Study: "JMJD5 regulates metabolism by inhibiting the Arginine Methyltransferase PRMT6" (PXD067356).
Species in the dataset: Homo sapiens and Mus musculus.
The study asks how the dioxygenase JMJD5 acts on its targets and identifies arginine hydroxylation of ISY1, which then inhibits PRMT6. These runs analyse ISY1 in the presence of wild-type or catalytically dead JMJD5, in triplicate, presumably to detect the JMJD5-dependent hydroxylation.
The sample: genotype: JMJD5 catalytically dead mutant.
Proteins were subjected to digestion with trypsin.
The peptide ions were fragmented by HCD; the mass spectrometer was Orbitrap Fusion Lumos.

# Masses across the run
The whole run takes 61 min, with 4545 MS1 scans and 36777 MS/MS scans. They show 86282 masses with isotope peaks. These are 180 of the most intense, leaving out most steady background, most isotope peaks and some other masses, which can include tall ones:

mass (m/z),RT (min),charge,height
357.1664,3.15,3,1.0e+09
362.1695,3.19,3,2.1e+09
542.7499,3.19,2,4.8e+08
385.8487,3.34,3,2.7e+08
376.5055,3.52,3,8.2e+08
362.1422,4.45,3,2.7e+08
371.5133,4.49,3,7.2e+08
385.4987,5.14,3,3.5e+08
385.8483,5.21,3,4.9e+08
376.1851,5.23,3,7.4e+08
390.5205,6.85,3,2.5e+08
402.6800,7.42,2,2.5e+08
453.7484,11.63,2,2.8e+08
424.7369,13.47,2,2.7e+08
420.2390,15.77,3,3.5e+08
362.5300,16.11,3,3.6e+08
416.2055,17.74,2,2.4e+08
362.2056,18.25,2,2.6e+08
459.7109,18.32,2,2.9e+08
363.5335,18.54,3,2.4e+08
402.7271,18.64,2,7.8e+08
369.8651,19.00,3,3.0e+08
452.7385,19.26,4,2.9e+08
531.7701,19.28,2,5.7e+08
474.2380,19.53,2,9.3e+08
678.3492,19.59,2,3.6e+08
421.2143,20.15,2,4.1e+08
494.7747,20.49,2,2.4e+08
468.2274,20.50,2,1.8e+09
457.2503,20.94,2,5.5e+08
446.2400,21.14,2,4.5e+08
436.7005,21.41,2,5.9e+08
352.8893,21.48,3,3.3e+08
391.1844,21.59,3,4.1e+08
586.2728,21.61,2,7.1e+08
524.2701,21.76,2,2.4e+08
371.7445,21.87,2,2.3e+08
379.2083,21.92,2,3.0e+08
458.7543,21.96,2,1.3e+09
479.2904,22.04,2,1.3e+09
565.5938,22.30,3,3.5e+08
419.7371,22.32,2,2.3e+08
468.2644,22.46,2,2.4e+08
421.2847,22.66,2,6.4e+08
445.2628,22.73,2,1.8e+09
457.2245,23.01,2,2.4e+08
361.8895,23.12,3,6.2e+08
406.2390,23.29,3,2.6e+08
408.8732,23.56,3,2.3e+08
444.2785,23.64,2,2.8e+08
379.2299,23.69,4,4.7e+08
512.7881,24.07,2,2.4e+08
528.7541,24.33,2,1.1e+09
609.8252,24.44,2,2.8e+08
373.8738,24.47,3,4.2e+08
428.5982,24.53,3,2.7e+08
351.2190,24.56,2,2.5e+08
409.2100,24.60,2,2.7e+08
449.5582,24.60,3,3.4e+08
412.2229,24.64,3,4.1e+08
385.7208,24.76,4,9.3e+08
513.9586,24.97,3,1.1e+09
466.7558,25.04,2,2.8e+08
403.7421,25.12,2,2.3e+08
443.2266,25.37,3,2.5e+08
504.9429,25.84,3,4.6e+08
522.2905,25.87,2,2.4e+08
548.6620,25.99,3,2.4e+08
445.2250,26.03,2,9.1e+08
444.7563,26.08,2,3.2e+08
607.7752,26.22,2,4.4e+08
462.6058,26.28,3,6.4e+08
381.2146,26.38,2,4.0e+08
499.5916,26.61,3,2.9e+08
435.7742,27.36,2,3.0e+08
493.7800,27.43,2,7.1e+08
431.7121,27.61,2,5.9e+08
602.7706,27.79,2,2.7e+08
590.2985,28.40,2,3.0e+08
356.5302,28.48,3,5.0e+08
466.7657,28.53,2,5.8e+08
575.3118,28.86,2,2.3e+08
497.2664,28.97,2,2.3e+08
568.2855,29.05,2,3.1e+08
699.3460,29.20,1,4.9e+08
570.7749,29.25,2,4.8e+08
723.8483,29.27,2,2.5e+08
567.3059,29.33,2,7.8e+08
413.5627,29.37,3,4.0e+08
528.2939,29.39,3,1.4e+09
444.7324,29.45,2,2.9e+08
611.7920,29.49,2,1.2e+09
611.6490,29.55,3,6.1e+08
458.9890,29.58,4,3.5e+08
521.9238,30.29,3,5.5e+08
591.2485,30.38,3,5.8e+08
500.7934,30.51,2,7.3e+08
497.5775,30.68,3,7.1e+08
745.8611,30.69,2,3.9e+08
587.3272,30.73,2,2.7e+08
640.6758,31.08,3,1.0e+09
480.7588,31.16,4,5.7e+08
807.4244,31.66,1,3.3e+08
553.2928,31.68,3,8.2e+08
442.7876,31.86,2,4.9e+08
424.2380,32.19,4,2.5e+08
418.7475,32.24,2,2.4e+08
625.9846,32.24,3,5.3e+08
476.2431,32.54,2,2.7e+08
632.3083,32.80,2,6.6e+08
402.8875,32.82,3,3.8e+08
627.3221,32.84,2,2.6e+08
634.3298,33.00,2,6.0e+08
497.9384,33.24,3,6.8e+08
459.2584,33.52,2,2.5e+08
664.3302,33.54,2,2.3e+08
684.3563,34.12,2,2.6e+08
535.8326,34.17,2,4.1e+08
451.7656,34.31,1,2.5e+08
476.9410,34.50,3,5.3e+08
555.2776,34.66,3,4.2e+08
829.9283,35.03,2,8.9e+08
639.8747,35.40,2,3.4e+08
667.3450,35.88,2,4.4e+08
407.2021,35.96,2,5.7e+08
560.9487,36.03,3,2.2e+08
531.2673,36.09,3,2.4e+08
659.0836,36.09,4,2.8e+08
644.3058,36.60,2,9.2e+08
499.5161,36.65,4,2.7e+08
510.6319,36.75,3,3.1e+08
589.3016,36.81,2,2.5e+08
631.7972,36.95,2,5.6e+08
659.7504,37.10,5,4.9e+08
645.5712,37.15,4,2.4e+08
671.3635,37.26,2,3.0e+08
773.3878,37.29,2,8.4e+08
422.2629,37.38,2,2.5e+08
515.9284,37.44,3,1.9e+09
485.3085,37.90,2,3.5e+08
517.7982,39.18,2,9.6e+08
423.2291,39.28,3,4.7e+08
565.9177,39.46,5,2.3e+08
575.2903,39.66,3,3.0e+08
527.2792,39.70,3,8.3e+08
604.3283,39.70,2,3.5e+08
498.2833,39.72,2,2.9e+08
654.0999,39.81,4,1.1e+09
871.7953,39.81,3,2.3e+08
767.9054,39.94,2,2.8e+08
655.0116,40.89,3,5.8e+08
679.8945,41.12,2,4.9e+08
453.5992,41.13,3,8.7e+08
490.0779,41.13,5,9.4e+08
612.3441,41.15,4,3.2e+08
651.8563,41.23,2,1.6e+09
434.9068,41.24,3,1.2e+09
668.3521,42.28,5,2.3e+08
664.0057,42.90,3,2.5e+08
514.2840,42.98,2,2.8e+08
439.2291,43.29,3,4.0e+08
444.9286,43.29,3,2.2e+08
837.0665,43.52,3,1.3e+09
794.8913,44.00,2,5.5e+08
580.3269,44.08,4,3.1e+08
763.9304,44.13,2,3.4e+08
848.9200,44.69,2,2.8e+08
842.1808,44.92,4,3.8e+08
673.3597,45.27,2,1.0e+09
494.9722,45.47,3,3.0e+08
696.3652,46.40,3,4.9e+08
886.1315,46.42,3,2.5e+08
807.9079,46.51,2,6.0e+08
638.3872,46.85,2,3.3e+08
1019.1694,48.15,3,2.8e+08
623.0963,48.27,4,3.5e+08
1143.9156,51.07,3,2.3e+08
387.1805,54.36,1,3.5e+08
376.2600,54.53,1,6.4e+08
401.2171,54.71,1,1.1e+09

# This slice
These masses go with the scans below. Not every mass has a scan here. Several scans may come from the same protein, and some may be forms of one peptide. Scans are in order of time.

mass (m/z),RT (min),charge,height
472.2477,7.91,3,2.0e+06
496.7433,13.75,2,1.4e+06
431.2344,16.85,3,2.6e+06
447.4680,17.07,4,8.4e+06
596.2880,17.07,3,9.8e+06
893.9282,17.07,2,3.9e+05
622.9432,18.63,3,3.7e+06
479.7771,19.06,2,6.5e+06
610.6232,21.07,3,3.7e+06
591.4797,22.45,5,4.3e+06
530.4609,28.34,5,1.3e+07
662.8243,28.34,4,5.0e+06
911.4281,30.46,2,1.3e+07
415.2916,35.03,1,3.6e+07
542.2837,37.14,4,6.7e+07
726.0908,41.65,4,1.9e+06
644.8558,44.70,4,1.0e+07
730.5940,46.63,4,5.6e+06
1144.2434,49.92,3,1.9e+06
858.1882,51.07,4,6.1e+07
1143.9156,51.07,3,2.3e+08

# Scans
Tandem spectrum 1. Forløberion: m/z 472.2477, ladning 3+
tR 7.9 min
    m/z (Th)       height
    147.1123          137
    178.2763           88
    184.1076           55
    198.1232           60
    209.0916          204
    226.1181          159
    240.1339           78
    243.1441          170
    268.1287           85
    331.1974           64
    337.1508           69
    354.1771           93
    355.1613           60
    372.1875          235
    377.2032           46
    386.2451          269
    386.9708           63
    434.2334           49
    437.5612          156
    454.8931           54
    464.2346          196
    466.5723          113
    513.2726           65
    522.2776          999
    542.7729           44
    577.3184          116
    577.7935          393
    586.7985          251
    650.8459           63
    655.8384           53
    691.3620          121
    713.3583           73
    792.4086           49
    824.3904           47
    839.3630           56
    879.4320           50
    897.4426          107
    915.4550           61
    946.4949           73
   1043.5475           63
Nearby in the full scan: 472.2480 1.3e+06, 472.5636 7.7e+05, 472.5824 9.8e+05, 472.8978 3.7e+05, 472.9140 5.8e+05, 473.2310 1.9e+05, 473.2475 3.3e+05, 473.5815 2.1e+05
Fragment ions:
147.1123	y1
226.1181	b2-NH3
243.1441	b2
331.1974	y3
354.1771	b3-H2O
355.1613	b3-NH3
372.1875	b3
434.2334	y12(3+)
466.5723	prec-NH3(3+)
513.2726	y10-H2O(2+)
522.2776	y10(2+)
542.7729	b10(2+)
577.7935	y11-H2O(2+)
586.7985	y11(2+)
650.8459	y12(2+)
946.4949	y9
1043.5475	y10
Top hit: NKEPGVERSSPSK - 99%
Likely also present: KHDNETNLSTEK, 3+, precursor 472.56. Ions: y3 377.2032, y4 464.2346, y5 577.3184, y6 691.3620, y7 792.4086, b7 839.3630

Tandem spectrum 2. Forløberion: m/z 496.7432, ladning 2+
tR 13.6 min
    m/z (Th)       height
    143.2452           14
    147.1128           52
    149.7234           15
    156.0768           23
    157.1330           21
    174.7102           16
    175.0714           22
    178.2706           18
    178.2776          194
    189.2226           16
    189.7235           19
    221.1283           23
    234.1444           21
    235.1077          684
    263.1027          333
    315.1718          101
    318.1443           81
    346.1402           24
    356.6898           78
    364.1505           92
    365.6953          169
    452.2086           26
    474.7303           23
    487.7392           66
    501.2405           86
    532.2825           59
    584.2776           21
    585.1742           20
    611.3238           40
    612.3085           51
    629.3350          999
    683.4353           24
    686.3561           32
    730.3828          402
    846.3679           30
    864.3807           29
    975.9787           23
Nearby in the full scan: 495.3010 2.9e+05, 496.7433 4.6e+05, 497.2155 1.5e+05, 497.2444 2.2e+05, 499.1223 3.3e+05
Fragment ions:
147.1128	y1
235.1077	a2
263.1027	b2
315.1718	y5(2+)
346.1402	b3-H2O
356.6898	y6-H2O(2+)
364.1505	b3
365.6953	y6(2+)
487.7392	prec-H2O(2+)
532.2825	y4
611.3238	y5-H2O
612.3085	y5-NH3
629.3350	y5
730.3828	y6
846.3679	b7
Top hit: DFTPNRDK - 98%

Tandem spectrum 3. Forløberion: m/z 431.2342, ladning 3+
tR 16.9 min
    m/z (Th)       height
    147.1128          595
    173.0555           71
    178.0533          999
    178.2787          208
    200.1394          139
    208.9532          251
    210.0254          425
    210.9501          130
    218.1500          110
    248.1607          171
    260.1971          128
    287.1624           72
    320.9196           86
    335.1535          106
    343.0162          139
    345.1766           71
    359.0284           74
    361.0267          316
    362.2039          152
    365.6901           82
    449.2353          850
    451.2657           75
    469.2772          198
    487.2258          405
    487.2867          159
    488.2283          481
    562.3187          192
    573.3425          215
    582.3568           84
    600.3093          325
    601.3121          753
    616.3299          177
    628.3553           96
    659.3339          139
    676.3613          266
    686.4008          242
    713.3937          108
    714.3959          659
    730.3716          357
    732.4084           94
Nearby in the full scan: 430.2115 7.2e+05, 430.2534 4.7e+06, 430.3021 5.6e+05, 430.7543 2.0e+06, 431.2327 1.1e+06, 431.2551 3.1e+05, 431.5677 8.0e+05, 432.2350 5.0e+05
Fragment ions:
147.1128	y1
248.1607	y2
345.1766	y3-NH3
362.2039	y3
365.6901	b7(2+)
449.2353	y4
469.2772	b5-H2O
487.2867	b5
562.3187	y5
616.3299	b6
659.3339	y6-NH3
676.3613	y6
730.3716	b7
Top hit: KIGSTENISNTK - 99%

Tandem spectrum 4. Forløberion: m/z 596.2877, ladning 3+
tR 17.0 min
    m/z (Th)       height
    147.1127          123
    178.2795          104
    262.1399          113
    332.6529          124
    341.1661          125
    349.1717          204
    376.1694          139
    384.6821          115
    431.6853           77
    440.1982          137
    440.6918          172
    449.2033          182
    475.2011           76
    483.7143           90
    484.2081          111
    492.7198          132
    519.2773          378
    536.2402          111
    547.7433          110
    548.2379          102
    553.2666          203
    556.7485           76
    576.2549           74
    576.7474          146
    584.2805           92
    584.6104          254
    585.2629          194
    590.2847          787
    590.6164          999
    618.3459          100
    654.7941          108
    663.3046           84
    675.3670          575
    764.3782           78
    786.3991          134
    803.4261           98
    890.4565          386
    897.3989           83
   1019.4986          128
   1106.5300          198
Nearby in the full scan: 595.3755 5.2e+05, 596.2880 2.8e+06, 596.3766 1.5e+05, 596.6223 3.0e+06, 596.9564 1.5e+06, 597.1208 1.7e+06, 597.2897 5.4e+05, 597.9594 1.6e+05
Fragment ions:
147.1127	y1
262.1399	y2
332.6529	b5-NH3(2+)
341.1661	b5(2+)
349.1717	y3
376.1694	b6-NH3(2+)
384.6821	b6(2+)
440.1982	b7-H2O(2+)
440.6918	b7-NH3(2+)
449.2033	b7(2+)
483.7143	b8-H2O(2+)
484.2081	b8-NH3(2+)
492.7198	b8(2+)
519.2773	y5
536.2402	b4-NH3
547.7433	b9-H2O(2+)
548.2379	b9-NH3(2+)
553.2666	b4
556.7485	b9(2+)
576.2549	b10-H2O(2+)
576.7474	b10-NH3(2+)
585.2629	b10(2+)
590.2847	prec-H2O(3+)
590.6164	prec-NH3(3+)
618.3459	y6
654.7941	b12-NH3(2+)
663.3046	b12(2+)
675.3670	y7
764.3782	y14(2+)
786.3991	y8-NH3
803.4261	y8
890.4565	y9
897.3989	b7
1019.4986	y10
1106.5300	y11
Top hit: QMRHQSESQGVGLSDK - 99%

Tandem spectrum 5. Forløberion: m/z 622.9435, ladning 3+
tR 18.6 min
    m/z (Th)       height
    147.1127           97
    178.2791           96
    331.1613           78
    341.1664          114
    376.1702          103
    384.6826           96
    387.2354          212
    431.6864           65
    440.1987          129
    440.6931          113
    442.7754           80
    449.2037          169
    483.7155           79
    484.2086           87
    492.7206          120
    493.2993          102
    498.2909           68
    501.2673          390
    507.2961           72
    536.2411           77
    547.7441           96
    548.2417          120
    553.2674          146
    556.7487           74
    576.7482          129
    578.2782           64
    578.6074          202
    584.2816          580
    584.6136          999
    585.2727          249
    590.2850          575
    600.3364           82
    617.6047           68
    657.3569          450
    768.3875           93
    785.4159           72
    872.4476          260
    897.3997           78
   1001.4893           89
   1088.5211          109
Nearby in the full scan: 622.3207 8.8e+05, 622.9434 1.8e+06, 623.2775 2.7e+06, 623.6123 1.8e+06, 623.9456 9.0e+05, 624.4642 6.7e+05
Relative to scan 4, the neutral mass is about 79.97 Da heavier. Recurring here: that scan's b4, b5(2+), b6(2+), b7, b7(2+), b8(2+), b9(2+) and y1.
Fragment ions:
147.1127	y1
331.1613	y3-H3PO4
341.1664	b5(2+)
376.1702	b6-NH3(2+)
384.6826	b6(2+)
440.1987	b7-H2O(2+)
440.6931	b7-NH3(2+)
449.2037	b7(2+)
483.7155	b8-H2O(2+)
484.2086	b8-NH3(2+)
492.7206	b8(2+)
501.2673	y5-H3PO4
536.2411	b4-NH3
547.7441	b9-H2O(2+)
548.2417	b9-NH3(2+)
553.2674	b4
556.7487	b9(2+)
576.7482	b10-NH3(2+)
590.2850	prec-H3PO4(3+)
600.3364	y6-H3PO4
657.3569	y7-H3PO4
785.4159	y8-H3PO4
872.4476	y9-H3PO4
897.3997	b7
1001.4893	y10-H3PO4
1088.5211	y11-H3PO4
Top hit: QMRHQSESQGVGLS[+79.9663]DK - 90%

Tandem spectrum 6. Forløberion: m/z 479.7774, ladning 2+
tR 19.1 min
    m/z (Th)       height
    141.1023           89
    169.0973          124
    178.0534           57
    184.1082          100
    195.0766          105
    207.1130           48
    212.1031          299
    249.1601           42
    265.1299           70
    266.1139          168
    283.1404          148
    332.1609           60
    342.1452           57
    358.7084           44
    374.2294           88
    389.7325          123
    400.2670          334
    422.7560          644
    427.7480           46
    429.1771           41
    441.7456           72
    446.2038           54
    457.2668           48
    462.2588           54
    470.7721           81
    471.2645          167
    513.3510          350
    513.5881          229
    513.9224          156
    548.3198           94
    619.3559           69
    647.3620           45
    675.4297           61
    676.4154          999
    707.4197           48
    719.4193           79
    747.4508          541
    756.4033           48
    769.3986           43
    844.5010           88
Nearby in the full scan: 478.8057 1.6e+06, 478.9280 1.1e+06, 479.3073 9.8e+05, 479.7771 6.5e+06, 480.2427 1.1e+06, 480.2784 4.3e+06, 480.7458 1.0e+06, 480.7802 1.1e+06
Fragment ions:
141.1023	int(PA-CO)
169.0973	int(PA)
184.1082	a2
195.0766	b2-NH3
212.1031	b2
265.1299	b3-H2O
266.1139	b3-NH3
283.1404	b3
332.1609	int(PAY)
374.2294	y6(2+)
400.2670	y3
422.7560	y7(2+)
429.1771	b4-NH3
446.2038	b4
470.7721	prec-H2O(2+)
471.2645	prec-NH3(2+)
513.3510	y4
676.4154	y5
747.4508	y6
844.5010	y7
Top hit: NPAYIPRK - 99%

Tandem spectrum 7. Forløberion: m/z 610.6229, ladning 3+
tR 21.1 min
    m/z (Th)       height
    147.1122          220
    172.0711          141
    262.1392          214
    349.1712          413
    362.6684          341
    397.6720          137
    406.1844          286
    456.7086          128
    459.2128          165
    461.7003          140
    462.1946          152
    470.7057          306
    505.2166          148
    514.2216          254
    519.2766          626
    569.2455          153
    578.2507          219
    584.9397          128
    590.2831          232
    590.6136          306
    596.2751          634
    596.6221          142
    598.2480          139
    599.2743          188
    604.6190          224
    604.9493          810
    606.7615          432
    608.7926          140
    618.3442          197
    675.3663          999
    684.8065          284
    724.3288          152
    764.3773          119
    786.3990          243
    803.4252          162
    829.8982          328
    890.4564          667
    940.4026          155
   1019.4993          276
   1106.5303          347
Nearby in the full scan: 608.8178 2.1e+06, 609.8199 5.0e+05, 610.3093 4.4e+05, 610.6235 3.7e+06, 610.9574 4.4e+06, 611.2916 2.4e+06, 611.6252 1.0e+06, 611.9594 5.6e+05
Against scan 4, the neutral mass is about 43.01 Da heavier. Recurring here: that scan's y5, y6, y7, y8, y9, y10, y11 and y14(2+). Moved by the same mass, divided by the ion's charge: that scan's b4 to 596.2751, b5(2+) to 362.6684, b6(2+) to 406.1844, b7 to 940.4026, b7(2+) to 470.7057.
Fragment ions:
147.1122	y1
172.0711	b1
262.1392	y2
349.1712	y3
362.6684	b5(2+)
397.6720	b6-NH3(2+)
406.1844	b6(2+)
459.2128	b3
461.7003	b7-H2O(2+)
462.1946	b7-NH3(2+)
470.7057	b7(2+)
505.2166	b8-H2O(2+)
514.2216	b8(2+)
519.2766	y5
569.2455	b9-H2O(2+)
578.2507	b9(2+)
596.2751	b4
598.2480	b10-NH3(2+)
604.6190	prec-H2O(3+)
604.9493	prec-NH3(3+)
606.7615	b10(2+)
608.7926	y12-H2O(2+)
618.3442	y6
675.3663	y7
684.8065	b12(2+)
724.3288	b5
764.3773	y14(2+)
786.3990	y8-NH3
803.4252	y8
829.8982	y15(2+)
890.4564	y9
940.4026	b7
1019.4993	y10
1106.5303	y11
Top hit: [+43.0058]-QMRHQSESQGVGLSDK - 90%

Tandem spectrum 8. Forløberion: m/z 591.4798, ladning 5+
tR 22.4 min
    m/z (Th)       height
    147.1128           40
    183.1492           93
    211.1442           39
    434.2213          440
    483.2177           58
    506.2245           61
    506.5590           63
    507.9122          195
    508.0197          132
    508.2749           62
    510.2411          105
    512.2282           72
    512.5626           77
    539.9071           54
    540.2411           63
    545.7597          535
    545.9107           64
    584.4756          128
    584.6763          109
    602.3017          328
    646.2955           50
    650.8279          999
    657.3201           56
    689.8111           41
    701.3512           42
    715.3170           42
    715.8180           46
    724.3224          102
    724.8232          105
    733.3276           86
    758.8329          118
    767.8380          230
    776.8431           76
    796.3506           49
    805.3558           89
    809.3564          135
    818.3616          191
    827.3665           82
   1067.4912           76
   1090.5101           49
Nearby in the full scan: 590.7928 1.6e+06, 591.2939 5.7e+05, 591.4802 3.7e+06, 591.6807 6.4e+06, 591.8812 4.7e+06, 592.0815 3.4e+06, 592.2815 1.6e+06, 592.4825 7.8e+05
Fragment ions:
147.1128	y1
183.1492	int(PL-CO)
211.1442	int(PL)
434.2213	y12(3+)
510.2411	y9(2+)
545.7597	y10(2+)
602.3017	y11(2+)
646.2955	b10(2+)
650.8279	y12(2+)
657.3201	b5
689.8111	b11(2+)
701.3512	y13(2+)
724.3224	b12-H2O(2+)
724.8232	b12-H2O(2+) isotope
733.3276	b12(2+)
767.8380	b13-H2O(2+)
776.8431	b13(2+)
818.3616	b14-H2O(2+)
827.3665	b14(2+)
1067.4912	b8
1090.5101	y10
Top hit: IREEELC[+57.0215]HHSSSSTPLAADRESQGEK - 90%

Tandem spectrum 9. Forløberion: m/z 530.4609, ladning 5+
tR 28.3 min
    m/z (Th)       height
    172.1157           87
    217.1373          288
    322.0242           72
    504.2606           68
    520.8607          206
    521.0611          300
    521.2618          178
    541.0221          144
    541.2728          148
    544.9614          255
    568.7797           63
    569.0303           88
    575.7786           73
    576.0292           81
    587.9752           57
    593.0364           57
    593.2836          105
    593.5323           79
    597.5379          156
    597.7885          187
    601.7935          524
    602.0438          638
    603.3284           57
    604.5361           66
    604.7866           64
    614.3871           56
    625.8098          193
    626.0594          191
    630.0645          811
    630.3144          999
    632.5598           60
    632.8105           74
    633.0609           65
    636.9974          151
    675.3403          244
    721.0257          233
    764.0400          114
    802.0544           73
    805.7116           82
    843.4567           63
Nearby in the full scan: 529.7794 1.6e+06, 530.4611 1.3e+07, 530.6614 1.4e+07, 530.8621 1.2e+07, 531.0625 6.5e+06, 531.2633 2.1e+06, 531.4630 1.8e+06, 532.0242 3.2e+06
Fragment ions:
217.1373	a2
504.2606	y9(2+)
544.9614	y15(3+)
587.9752	y16(3+)
603.3284	y11(2+)
636.9974	y17(3+)
675.3403	y18(3+)
721.0257	y19(3+)
764.0400	y20(3+)
802.0544	y21(3+)
Top hit: MLNEHDFEVRGDVVNGRNHQGPK - 90%

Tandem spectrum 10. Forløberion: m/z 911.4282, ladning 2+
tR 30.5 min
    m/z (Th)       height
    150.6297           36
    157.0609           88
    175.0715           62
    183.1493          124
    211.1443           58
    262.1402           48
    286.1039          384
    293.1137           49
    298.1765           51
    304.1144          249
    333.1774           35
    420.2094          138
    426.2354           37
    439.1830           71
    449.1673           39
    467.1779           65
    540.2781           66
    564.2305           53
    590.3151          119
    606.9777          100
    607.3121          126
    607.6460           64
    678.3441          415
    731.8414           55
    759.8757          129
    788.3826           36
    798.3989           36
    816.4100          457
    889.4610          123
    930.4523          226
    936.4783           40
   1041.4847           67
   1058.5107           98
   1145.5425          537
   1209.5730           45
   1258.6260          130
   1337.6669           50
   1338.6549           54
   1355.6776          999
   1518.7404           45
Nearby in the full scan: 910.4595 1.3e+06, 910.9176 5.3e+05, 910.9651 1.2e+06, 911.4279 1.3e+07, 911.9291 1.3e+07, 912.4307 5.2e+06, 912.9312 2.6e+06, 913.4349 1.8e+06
Fragment ions:
157.0609	b2-H2O
175.0715	b2
183.1493	int(PI-CO)
211.1443	int(PI)
262.1402	y2
286.1039	b3-H2O
293.1137	int(EY)
298.1765	int(PIS)
304.1144	b3
333.1774	y3
420.2094	y4
426.2354	int(PISQ)
439.1830	a4
449.1673	b4-H2O
467.1779	b4
540.2781	int(PISQN)
564.2305	b5
590.3151	y6
678.3441	y13(2+)
759.8757	y14(2+)
798.3989	y8-H2O
816.4100	y8
930.4523	y9
1041.4847	y10-NH3
1058.5107	y10
1145.5425	y11
1258.6260	y12
1337.6669	y13-H2O
1338.6549	y13-NH3
1355.6776	y13
1518.7404	y14
Top hit: SSEYPISQNPEGLSADK - 99%

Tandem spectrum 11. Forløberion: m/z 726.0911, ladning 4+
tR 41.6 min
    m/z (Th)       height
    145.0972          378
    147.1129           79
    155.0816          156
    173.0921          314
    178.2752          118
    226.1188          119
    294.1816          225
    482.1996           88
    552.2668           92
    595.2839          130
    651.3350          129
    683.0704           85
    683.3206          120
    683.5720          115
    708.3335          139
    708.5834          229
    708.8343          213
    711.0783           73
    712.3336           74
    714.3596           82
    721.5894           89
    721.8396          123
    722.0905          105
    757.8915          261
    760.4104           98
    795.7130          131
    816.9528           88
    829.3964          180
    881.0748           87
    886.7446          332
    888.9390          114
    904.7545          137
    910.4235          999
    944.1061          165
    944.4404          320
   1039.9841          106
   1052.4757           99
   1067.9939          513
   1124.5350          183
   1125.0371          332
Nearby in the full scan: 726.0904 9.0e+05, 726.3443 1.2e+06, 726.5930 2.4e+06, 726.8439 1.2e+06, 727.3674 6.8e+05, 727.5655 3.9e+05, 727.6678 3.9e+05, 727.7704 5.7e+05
Fragment ions:
145.0972	a2
147.1129	y1
155.0816	b2-H2O
173.0921	b2
226.1188	b3-H2O
294.1816	y2
552.2668	y4
651.3350	y5
683.0704	y24(4+)
683.3206	y24(4+) isotope
683.5720	y24(4+) 2nd isotope
708.3335	y25(4+)
708.5834	y25(4+) isotope
708.8343	y25(4+) 2nd isotope
712.3336	y18(3+)
721.5894	prec-H2O(4+)
721.8396	prec-NH3(4+)
722.0905	prec-NH3(4+) isotope
757.8915	y12(2+)
795.7130	y20(3+)
829.3964	y21(3+)
886.7446	y23(3+)
888.9390	y14(2+)
910.4235	y24(3+)
944.1061	y25(3+)
944.4404	y25(3+) isotope
1052.4757	b20(2+)
1067.9939	y18(2+)
1124.5350	y19(2+)
1125.0371	y19(2+) isotope
Top hit: ATAGDTHLGGEDFDNRLVN[-17.0265]HFVEEFK - 35%; ATAGDTHLGGEDFDN[-17.0265]RLVNHFVEEFK - 35%; something unlisted - 30%

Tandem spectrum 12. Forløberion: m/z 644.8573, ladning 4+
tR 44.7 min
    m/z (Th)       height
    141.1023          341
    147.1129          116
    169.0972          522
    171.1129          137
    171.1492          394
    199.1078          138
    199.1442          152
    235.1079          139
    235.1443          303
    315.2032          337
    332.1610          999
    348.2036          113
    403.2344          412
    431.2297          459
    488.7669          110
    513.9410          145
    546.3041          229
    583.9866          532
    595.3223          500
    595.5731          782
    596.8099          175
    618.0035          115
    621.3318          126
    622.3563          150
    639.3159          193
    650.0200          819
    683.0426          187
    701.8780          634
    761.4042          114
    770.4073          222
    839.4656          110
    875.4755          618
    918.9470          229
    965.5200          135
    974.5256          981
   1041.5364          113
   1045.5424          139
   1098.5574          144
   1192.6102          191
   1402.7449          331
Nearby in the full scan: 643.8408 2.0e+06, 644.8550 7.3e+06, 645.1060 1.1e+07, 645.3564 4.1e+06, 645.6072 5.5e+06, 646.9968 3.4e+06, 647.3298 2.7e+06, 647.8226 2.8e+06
Fragment ions:
141.1023	int(PA-CO)
147.1129	y1
169.0972	int(PA)
171.1129	int(GL)
171.1492	a2
199.1078	int(PT)
199.1442	b2
235.1079	int(AY)
332.1610	int(PAY)
348.2036	int(PIH)
431.2297	int(VPAY)
513.9410	y15(3+)
546.3041	int(PTPIH)
583.9866	y17(3+)
595.3223	y23(4+)
595.5731	y23(4+) isotope
596.8099	y12(2+)
622.3563	y6
650.0200	y19(3+)
683.0426	y20(3+)
701.8780	y14(2+)
761.4042	y15-H2O(2+)
770.4073	y15(2+)
875.4755	y17(2+)
965.5200	y19-H2O(2+)
974.5256	y19(2+)
1045.5424	y11
1192.6102	y12
1402.7449	y14
Top hit: VVPAYVPTPIHPIFGGATHSAFGLK - 90%

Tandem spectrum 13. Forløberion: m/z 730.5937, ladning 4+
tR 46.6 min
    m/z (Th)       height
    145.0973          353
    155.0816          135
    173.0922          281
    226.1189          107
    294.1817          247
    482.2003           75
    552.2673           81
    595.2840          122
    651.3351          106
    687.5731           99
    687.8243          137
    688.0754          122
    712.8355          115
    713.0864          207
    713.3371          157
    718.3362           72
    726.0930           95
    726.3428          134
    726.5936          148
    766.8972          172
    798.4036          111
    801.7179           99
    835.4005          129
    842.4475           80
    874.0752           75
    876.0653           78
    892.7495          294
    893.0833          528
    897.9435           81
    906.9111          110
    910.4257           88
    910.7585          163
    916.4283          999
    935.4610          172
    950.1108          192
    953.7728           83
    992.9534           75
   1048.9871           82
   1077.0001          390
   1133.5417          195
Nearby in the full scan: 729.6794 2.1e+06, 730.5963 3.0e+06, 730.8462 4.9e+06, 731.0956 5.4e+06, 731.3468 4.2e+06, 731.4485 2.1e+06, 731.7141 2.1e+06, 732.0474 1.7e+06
Fragment ions:
145.0973	a2
155.0816	b2-H2O
173.0922	b2
226.1189	b3-H2O
294.1817	y2
552.2673	y4
651.3351	y5
687.5731	y24(4+)
687.8243	y24(4+) isotope
688.0754	y24(4+) 2nd isotope
712.8355	y25(4+)
713.0864	y25(4+) isotope
713.3371	y25(4+) 2nd isotope
718.3362	y18(3+)
726.0930	prec-H2O(4+)
726.3428	prec-NH3(4+)
726.5936	prec-NH3(4+) isotope
766.8972	y12(2+)
798.4036	y6
801.7179	y20(3+)
835.4005	y21(3+)
876.0653	b24(3+)
892.7495	y23(3+)
893.0833	y23(3+) isotope
897.9435	y14(2+)
916.4283	y24(3+)
935.4610	y7
950.1108	y25(3+)
992.9534	b19(2+)
1077.0001	y18(2+)
1133.5417	y19(2+)
Top hit: ATAGDTHLGGEDFDNRLVN[+0.9840]HFVEEFK - 50%; ATAGDTHLGGEDFDN[+0.9840]RLVNHFVEEFK - 45%

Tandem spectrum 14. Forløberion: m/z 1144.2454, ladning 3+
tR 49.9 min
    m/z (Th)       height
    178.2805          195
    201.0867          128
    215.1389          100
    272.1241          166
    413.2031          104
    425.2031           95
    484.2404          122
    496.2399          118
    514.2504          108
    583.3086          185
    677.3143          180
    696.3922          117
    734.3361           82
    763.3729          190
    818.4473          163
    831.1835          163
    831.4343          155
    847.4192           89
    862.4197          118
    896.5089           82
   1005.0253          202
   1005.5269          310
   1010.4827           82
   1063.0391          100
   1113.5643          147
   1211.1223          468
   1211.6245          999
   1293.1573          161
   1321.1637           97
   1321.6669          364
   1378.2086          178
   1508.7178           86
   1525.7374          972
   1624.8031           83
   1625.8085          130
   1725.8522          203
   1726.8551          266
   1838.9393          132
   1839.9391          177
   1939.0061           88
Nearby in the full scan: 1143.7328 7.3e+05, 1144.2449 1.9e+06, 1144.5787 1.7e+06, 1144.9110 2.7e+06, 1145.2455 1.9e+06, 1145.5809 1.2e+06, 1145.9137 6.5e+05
Fragment ions:
201.0867	int(AE)
215.1389	a2
272.1241	int(AEA)
413.2031	int(PVTN[+0.9840])
425.2031	b4-H2O
484.2404	int(PVTN[+0.9840]A)
496.2399	b5-H2O
514.2504	b5
583.3086	int(PVTN[+0.9840]AV)
677.3143	b6
763.3729	y13(2+)
818.4473	y7
847.4192	b8
1005.0253	y18(2+)
1005.5269	y18(2+) isotope
1010.4827	b9
1211.1223	y22(2+)
1211.6245	y22(2+) isotope
1321.1637	y24(2+)
1508.7178	y13-NH3
1525.7374	y13
1624.8031	y14
1625.8085	y14 isotope
1725.8522	y15
1726.8551	y15 isotope
1838.9393	y16
1839.9391	y16 isotope
Top hit: EIAEAYLGYPVTN[+0.9840]AVITVPAYFNDSQRQATK - 85%; something unlisted - 15%

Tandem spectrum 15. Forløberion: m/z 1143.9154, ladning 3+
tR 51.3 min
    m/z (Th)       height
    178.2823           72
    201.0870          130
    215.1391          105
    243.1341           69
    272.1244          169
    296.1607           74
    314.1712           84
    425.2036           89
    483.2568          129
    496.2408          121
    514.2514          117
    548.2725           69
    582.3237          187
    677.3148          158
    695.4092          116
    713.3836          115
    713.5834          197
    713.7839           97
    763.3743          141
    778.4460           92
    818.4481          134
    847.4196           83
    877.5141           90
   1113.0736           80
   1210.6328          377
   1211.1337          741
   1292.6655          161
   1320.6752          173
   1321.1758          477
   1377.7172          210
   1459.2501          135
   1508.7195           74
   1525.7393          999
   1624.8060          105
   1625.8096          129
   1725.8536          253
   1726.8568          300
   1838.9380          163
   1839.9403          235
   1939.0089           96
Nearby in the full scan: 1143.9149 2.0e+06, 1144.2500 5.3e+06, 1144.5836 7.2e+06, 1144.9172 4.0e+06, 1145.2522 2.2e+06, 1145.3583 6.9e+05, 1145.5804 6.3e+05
Against scan 14, the neutral mass is about 0.99 Da lighter. Recurring here: that scan's b6, b8, y7, y13, y13(2+), y14, y15 and y16. Shifted by that mass, divided by the ion's charge: that scan's y22(2+) to 1210.6328, y24(2+) to 1320.6752.
Fragment ions:
201.0870	int(AE)
215.1391	a2
243.1341	b2
272.1244	int(AEA)
296.1607	b3-H2O
314.1712	b3
425.2036	b4-H2O
483.2568	int(PVTNA)
496.2408	b5-H2O
514.2514	b5
582.3237	int(PVTNAV)
677.3148	b6
763.3743	y13(2+)
818.4481	y7
847.4196	b8
1210.6328	y22(2+)
1211.1337	y22(2+) isotope
1320.6752	y24(2+)
1321.1758	y24(2+) isotope
1508.7195	y13-NH3
1525.7393	y13
1624.8060	y14
1625.8096	y14 isotope
1725.8536	y15
1726.8568	y15 isotope
1838.9380	y16
1839.9403	y16 isotope
Top hit: EIAEAYLGYPVTNAVITVPAYFNDSQRQATK - 90%

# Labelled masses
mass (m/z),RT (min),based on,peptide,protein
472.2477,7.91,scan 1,NKEPGVERSSPSK,BRCA1
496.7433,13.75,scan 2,DFTPNRDK,RBBP6
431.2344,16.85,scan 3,KIGSTENISNTK,RBBP6
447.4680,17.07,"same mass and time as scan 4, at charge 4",QMRHQSESQGVGLSDK,BRCA1
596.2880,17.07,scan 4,QMRHQSESQGVGLSDK,BRCA1
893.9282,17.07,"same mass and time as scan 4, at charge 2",QMRHQSESQGVGLSDK,BRCA1
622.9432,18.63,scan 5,QMRHQSESQGVGLS[+79.9663]DK,BRCA1
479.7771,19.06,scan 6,NPAYIPRK,CASC3
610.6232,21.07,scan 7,[+43.0058]-QMRHQSESQGVGLSDK,BRCA1
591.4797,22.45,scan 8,IREEELC[+57.0215]HHSSSSTPLAADRESQGEK,POM121
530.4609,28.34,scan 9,MLNEHDFEVRGDVVNGRNHQGPK,BRCA1
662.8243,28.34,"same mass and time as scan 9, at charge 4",MLNEHDFEVRGDVVNGRNHQGPK,BRCA1
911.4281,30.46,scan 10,SSEYPISQNPEGLSADK,BRCA1
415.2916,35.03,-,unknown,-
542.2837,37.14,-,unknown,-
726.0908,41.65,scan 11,ATAGDTHLGGEDFDNRLVN[-17.0265]HFVEEFK (only a guess),"HSPA1A, if the peptide is right"
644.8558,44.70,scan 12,VVPAYVPTPIHPIFGGATHSAFGLK,POM121
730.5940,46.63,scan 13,ATAGDTHLGGEDFDNRLVN[+0.9840]HFVEEFK (site uncertain),HSPA1A
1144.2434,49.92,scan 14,EIAEAYLGYPVTN[+0.9840]AVITVPAYFNDSQRQATK,HSPA1A
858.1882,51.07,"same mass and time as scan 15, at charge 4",EIAEAYLGYPVTNAVITVPAYFNDSQRQATK,HSPA1A
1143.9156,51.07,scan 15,EIAEAYLGYPVTNAVITVPAYFNDSQRQATK,HSPA1A

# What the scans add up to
- Scans 1, 4, 5, 7, 9 and 10: 4 peptides of Breast cancer type 1 susceptibility protein (BRCA1, P38398). These scans cover residues 1323-1338, 1460-1476, 1488-1500 and 1728-1750 of its 1863 residues.
- Scans 2 and 3: 2 peptides of E3 ubiquitin-protein ligase RBBP6 (RBBP6, Q7Z6E9). These scans cover residues 1218-1229 and 1466-1473 of its 1792 residues.
- Scans 8 and 12: 2 peptides of Nuclear envelope pore membrane protein POM 121 (POM121, Q96HA1). These scans cover residues 455-480 and 1017-1041 of its 1249 residues.
- Scans 13, 14 and 15: 2 peptides of Heat shock 70 kDa protein 1A (HSPA1A, P0DMV8). These scans cover residues 129-159 and 221-246 of its 641 residues. Scan 11 may belong here too.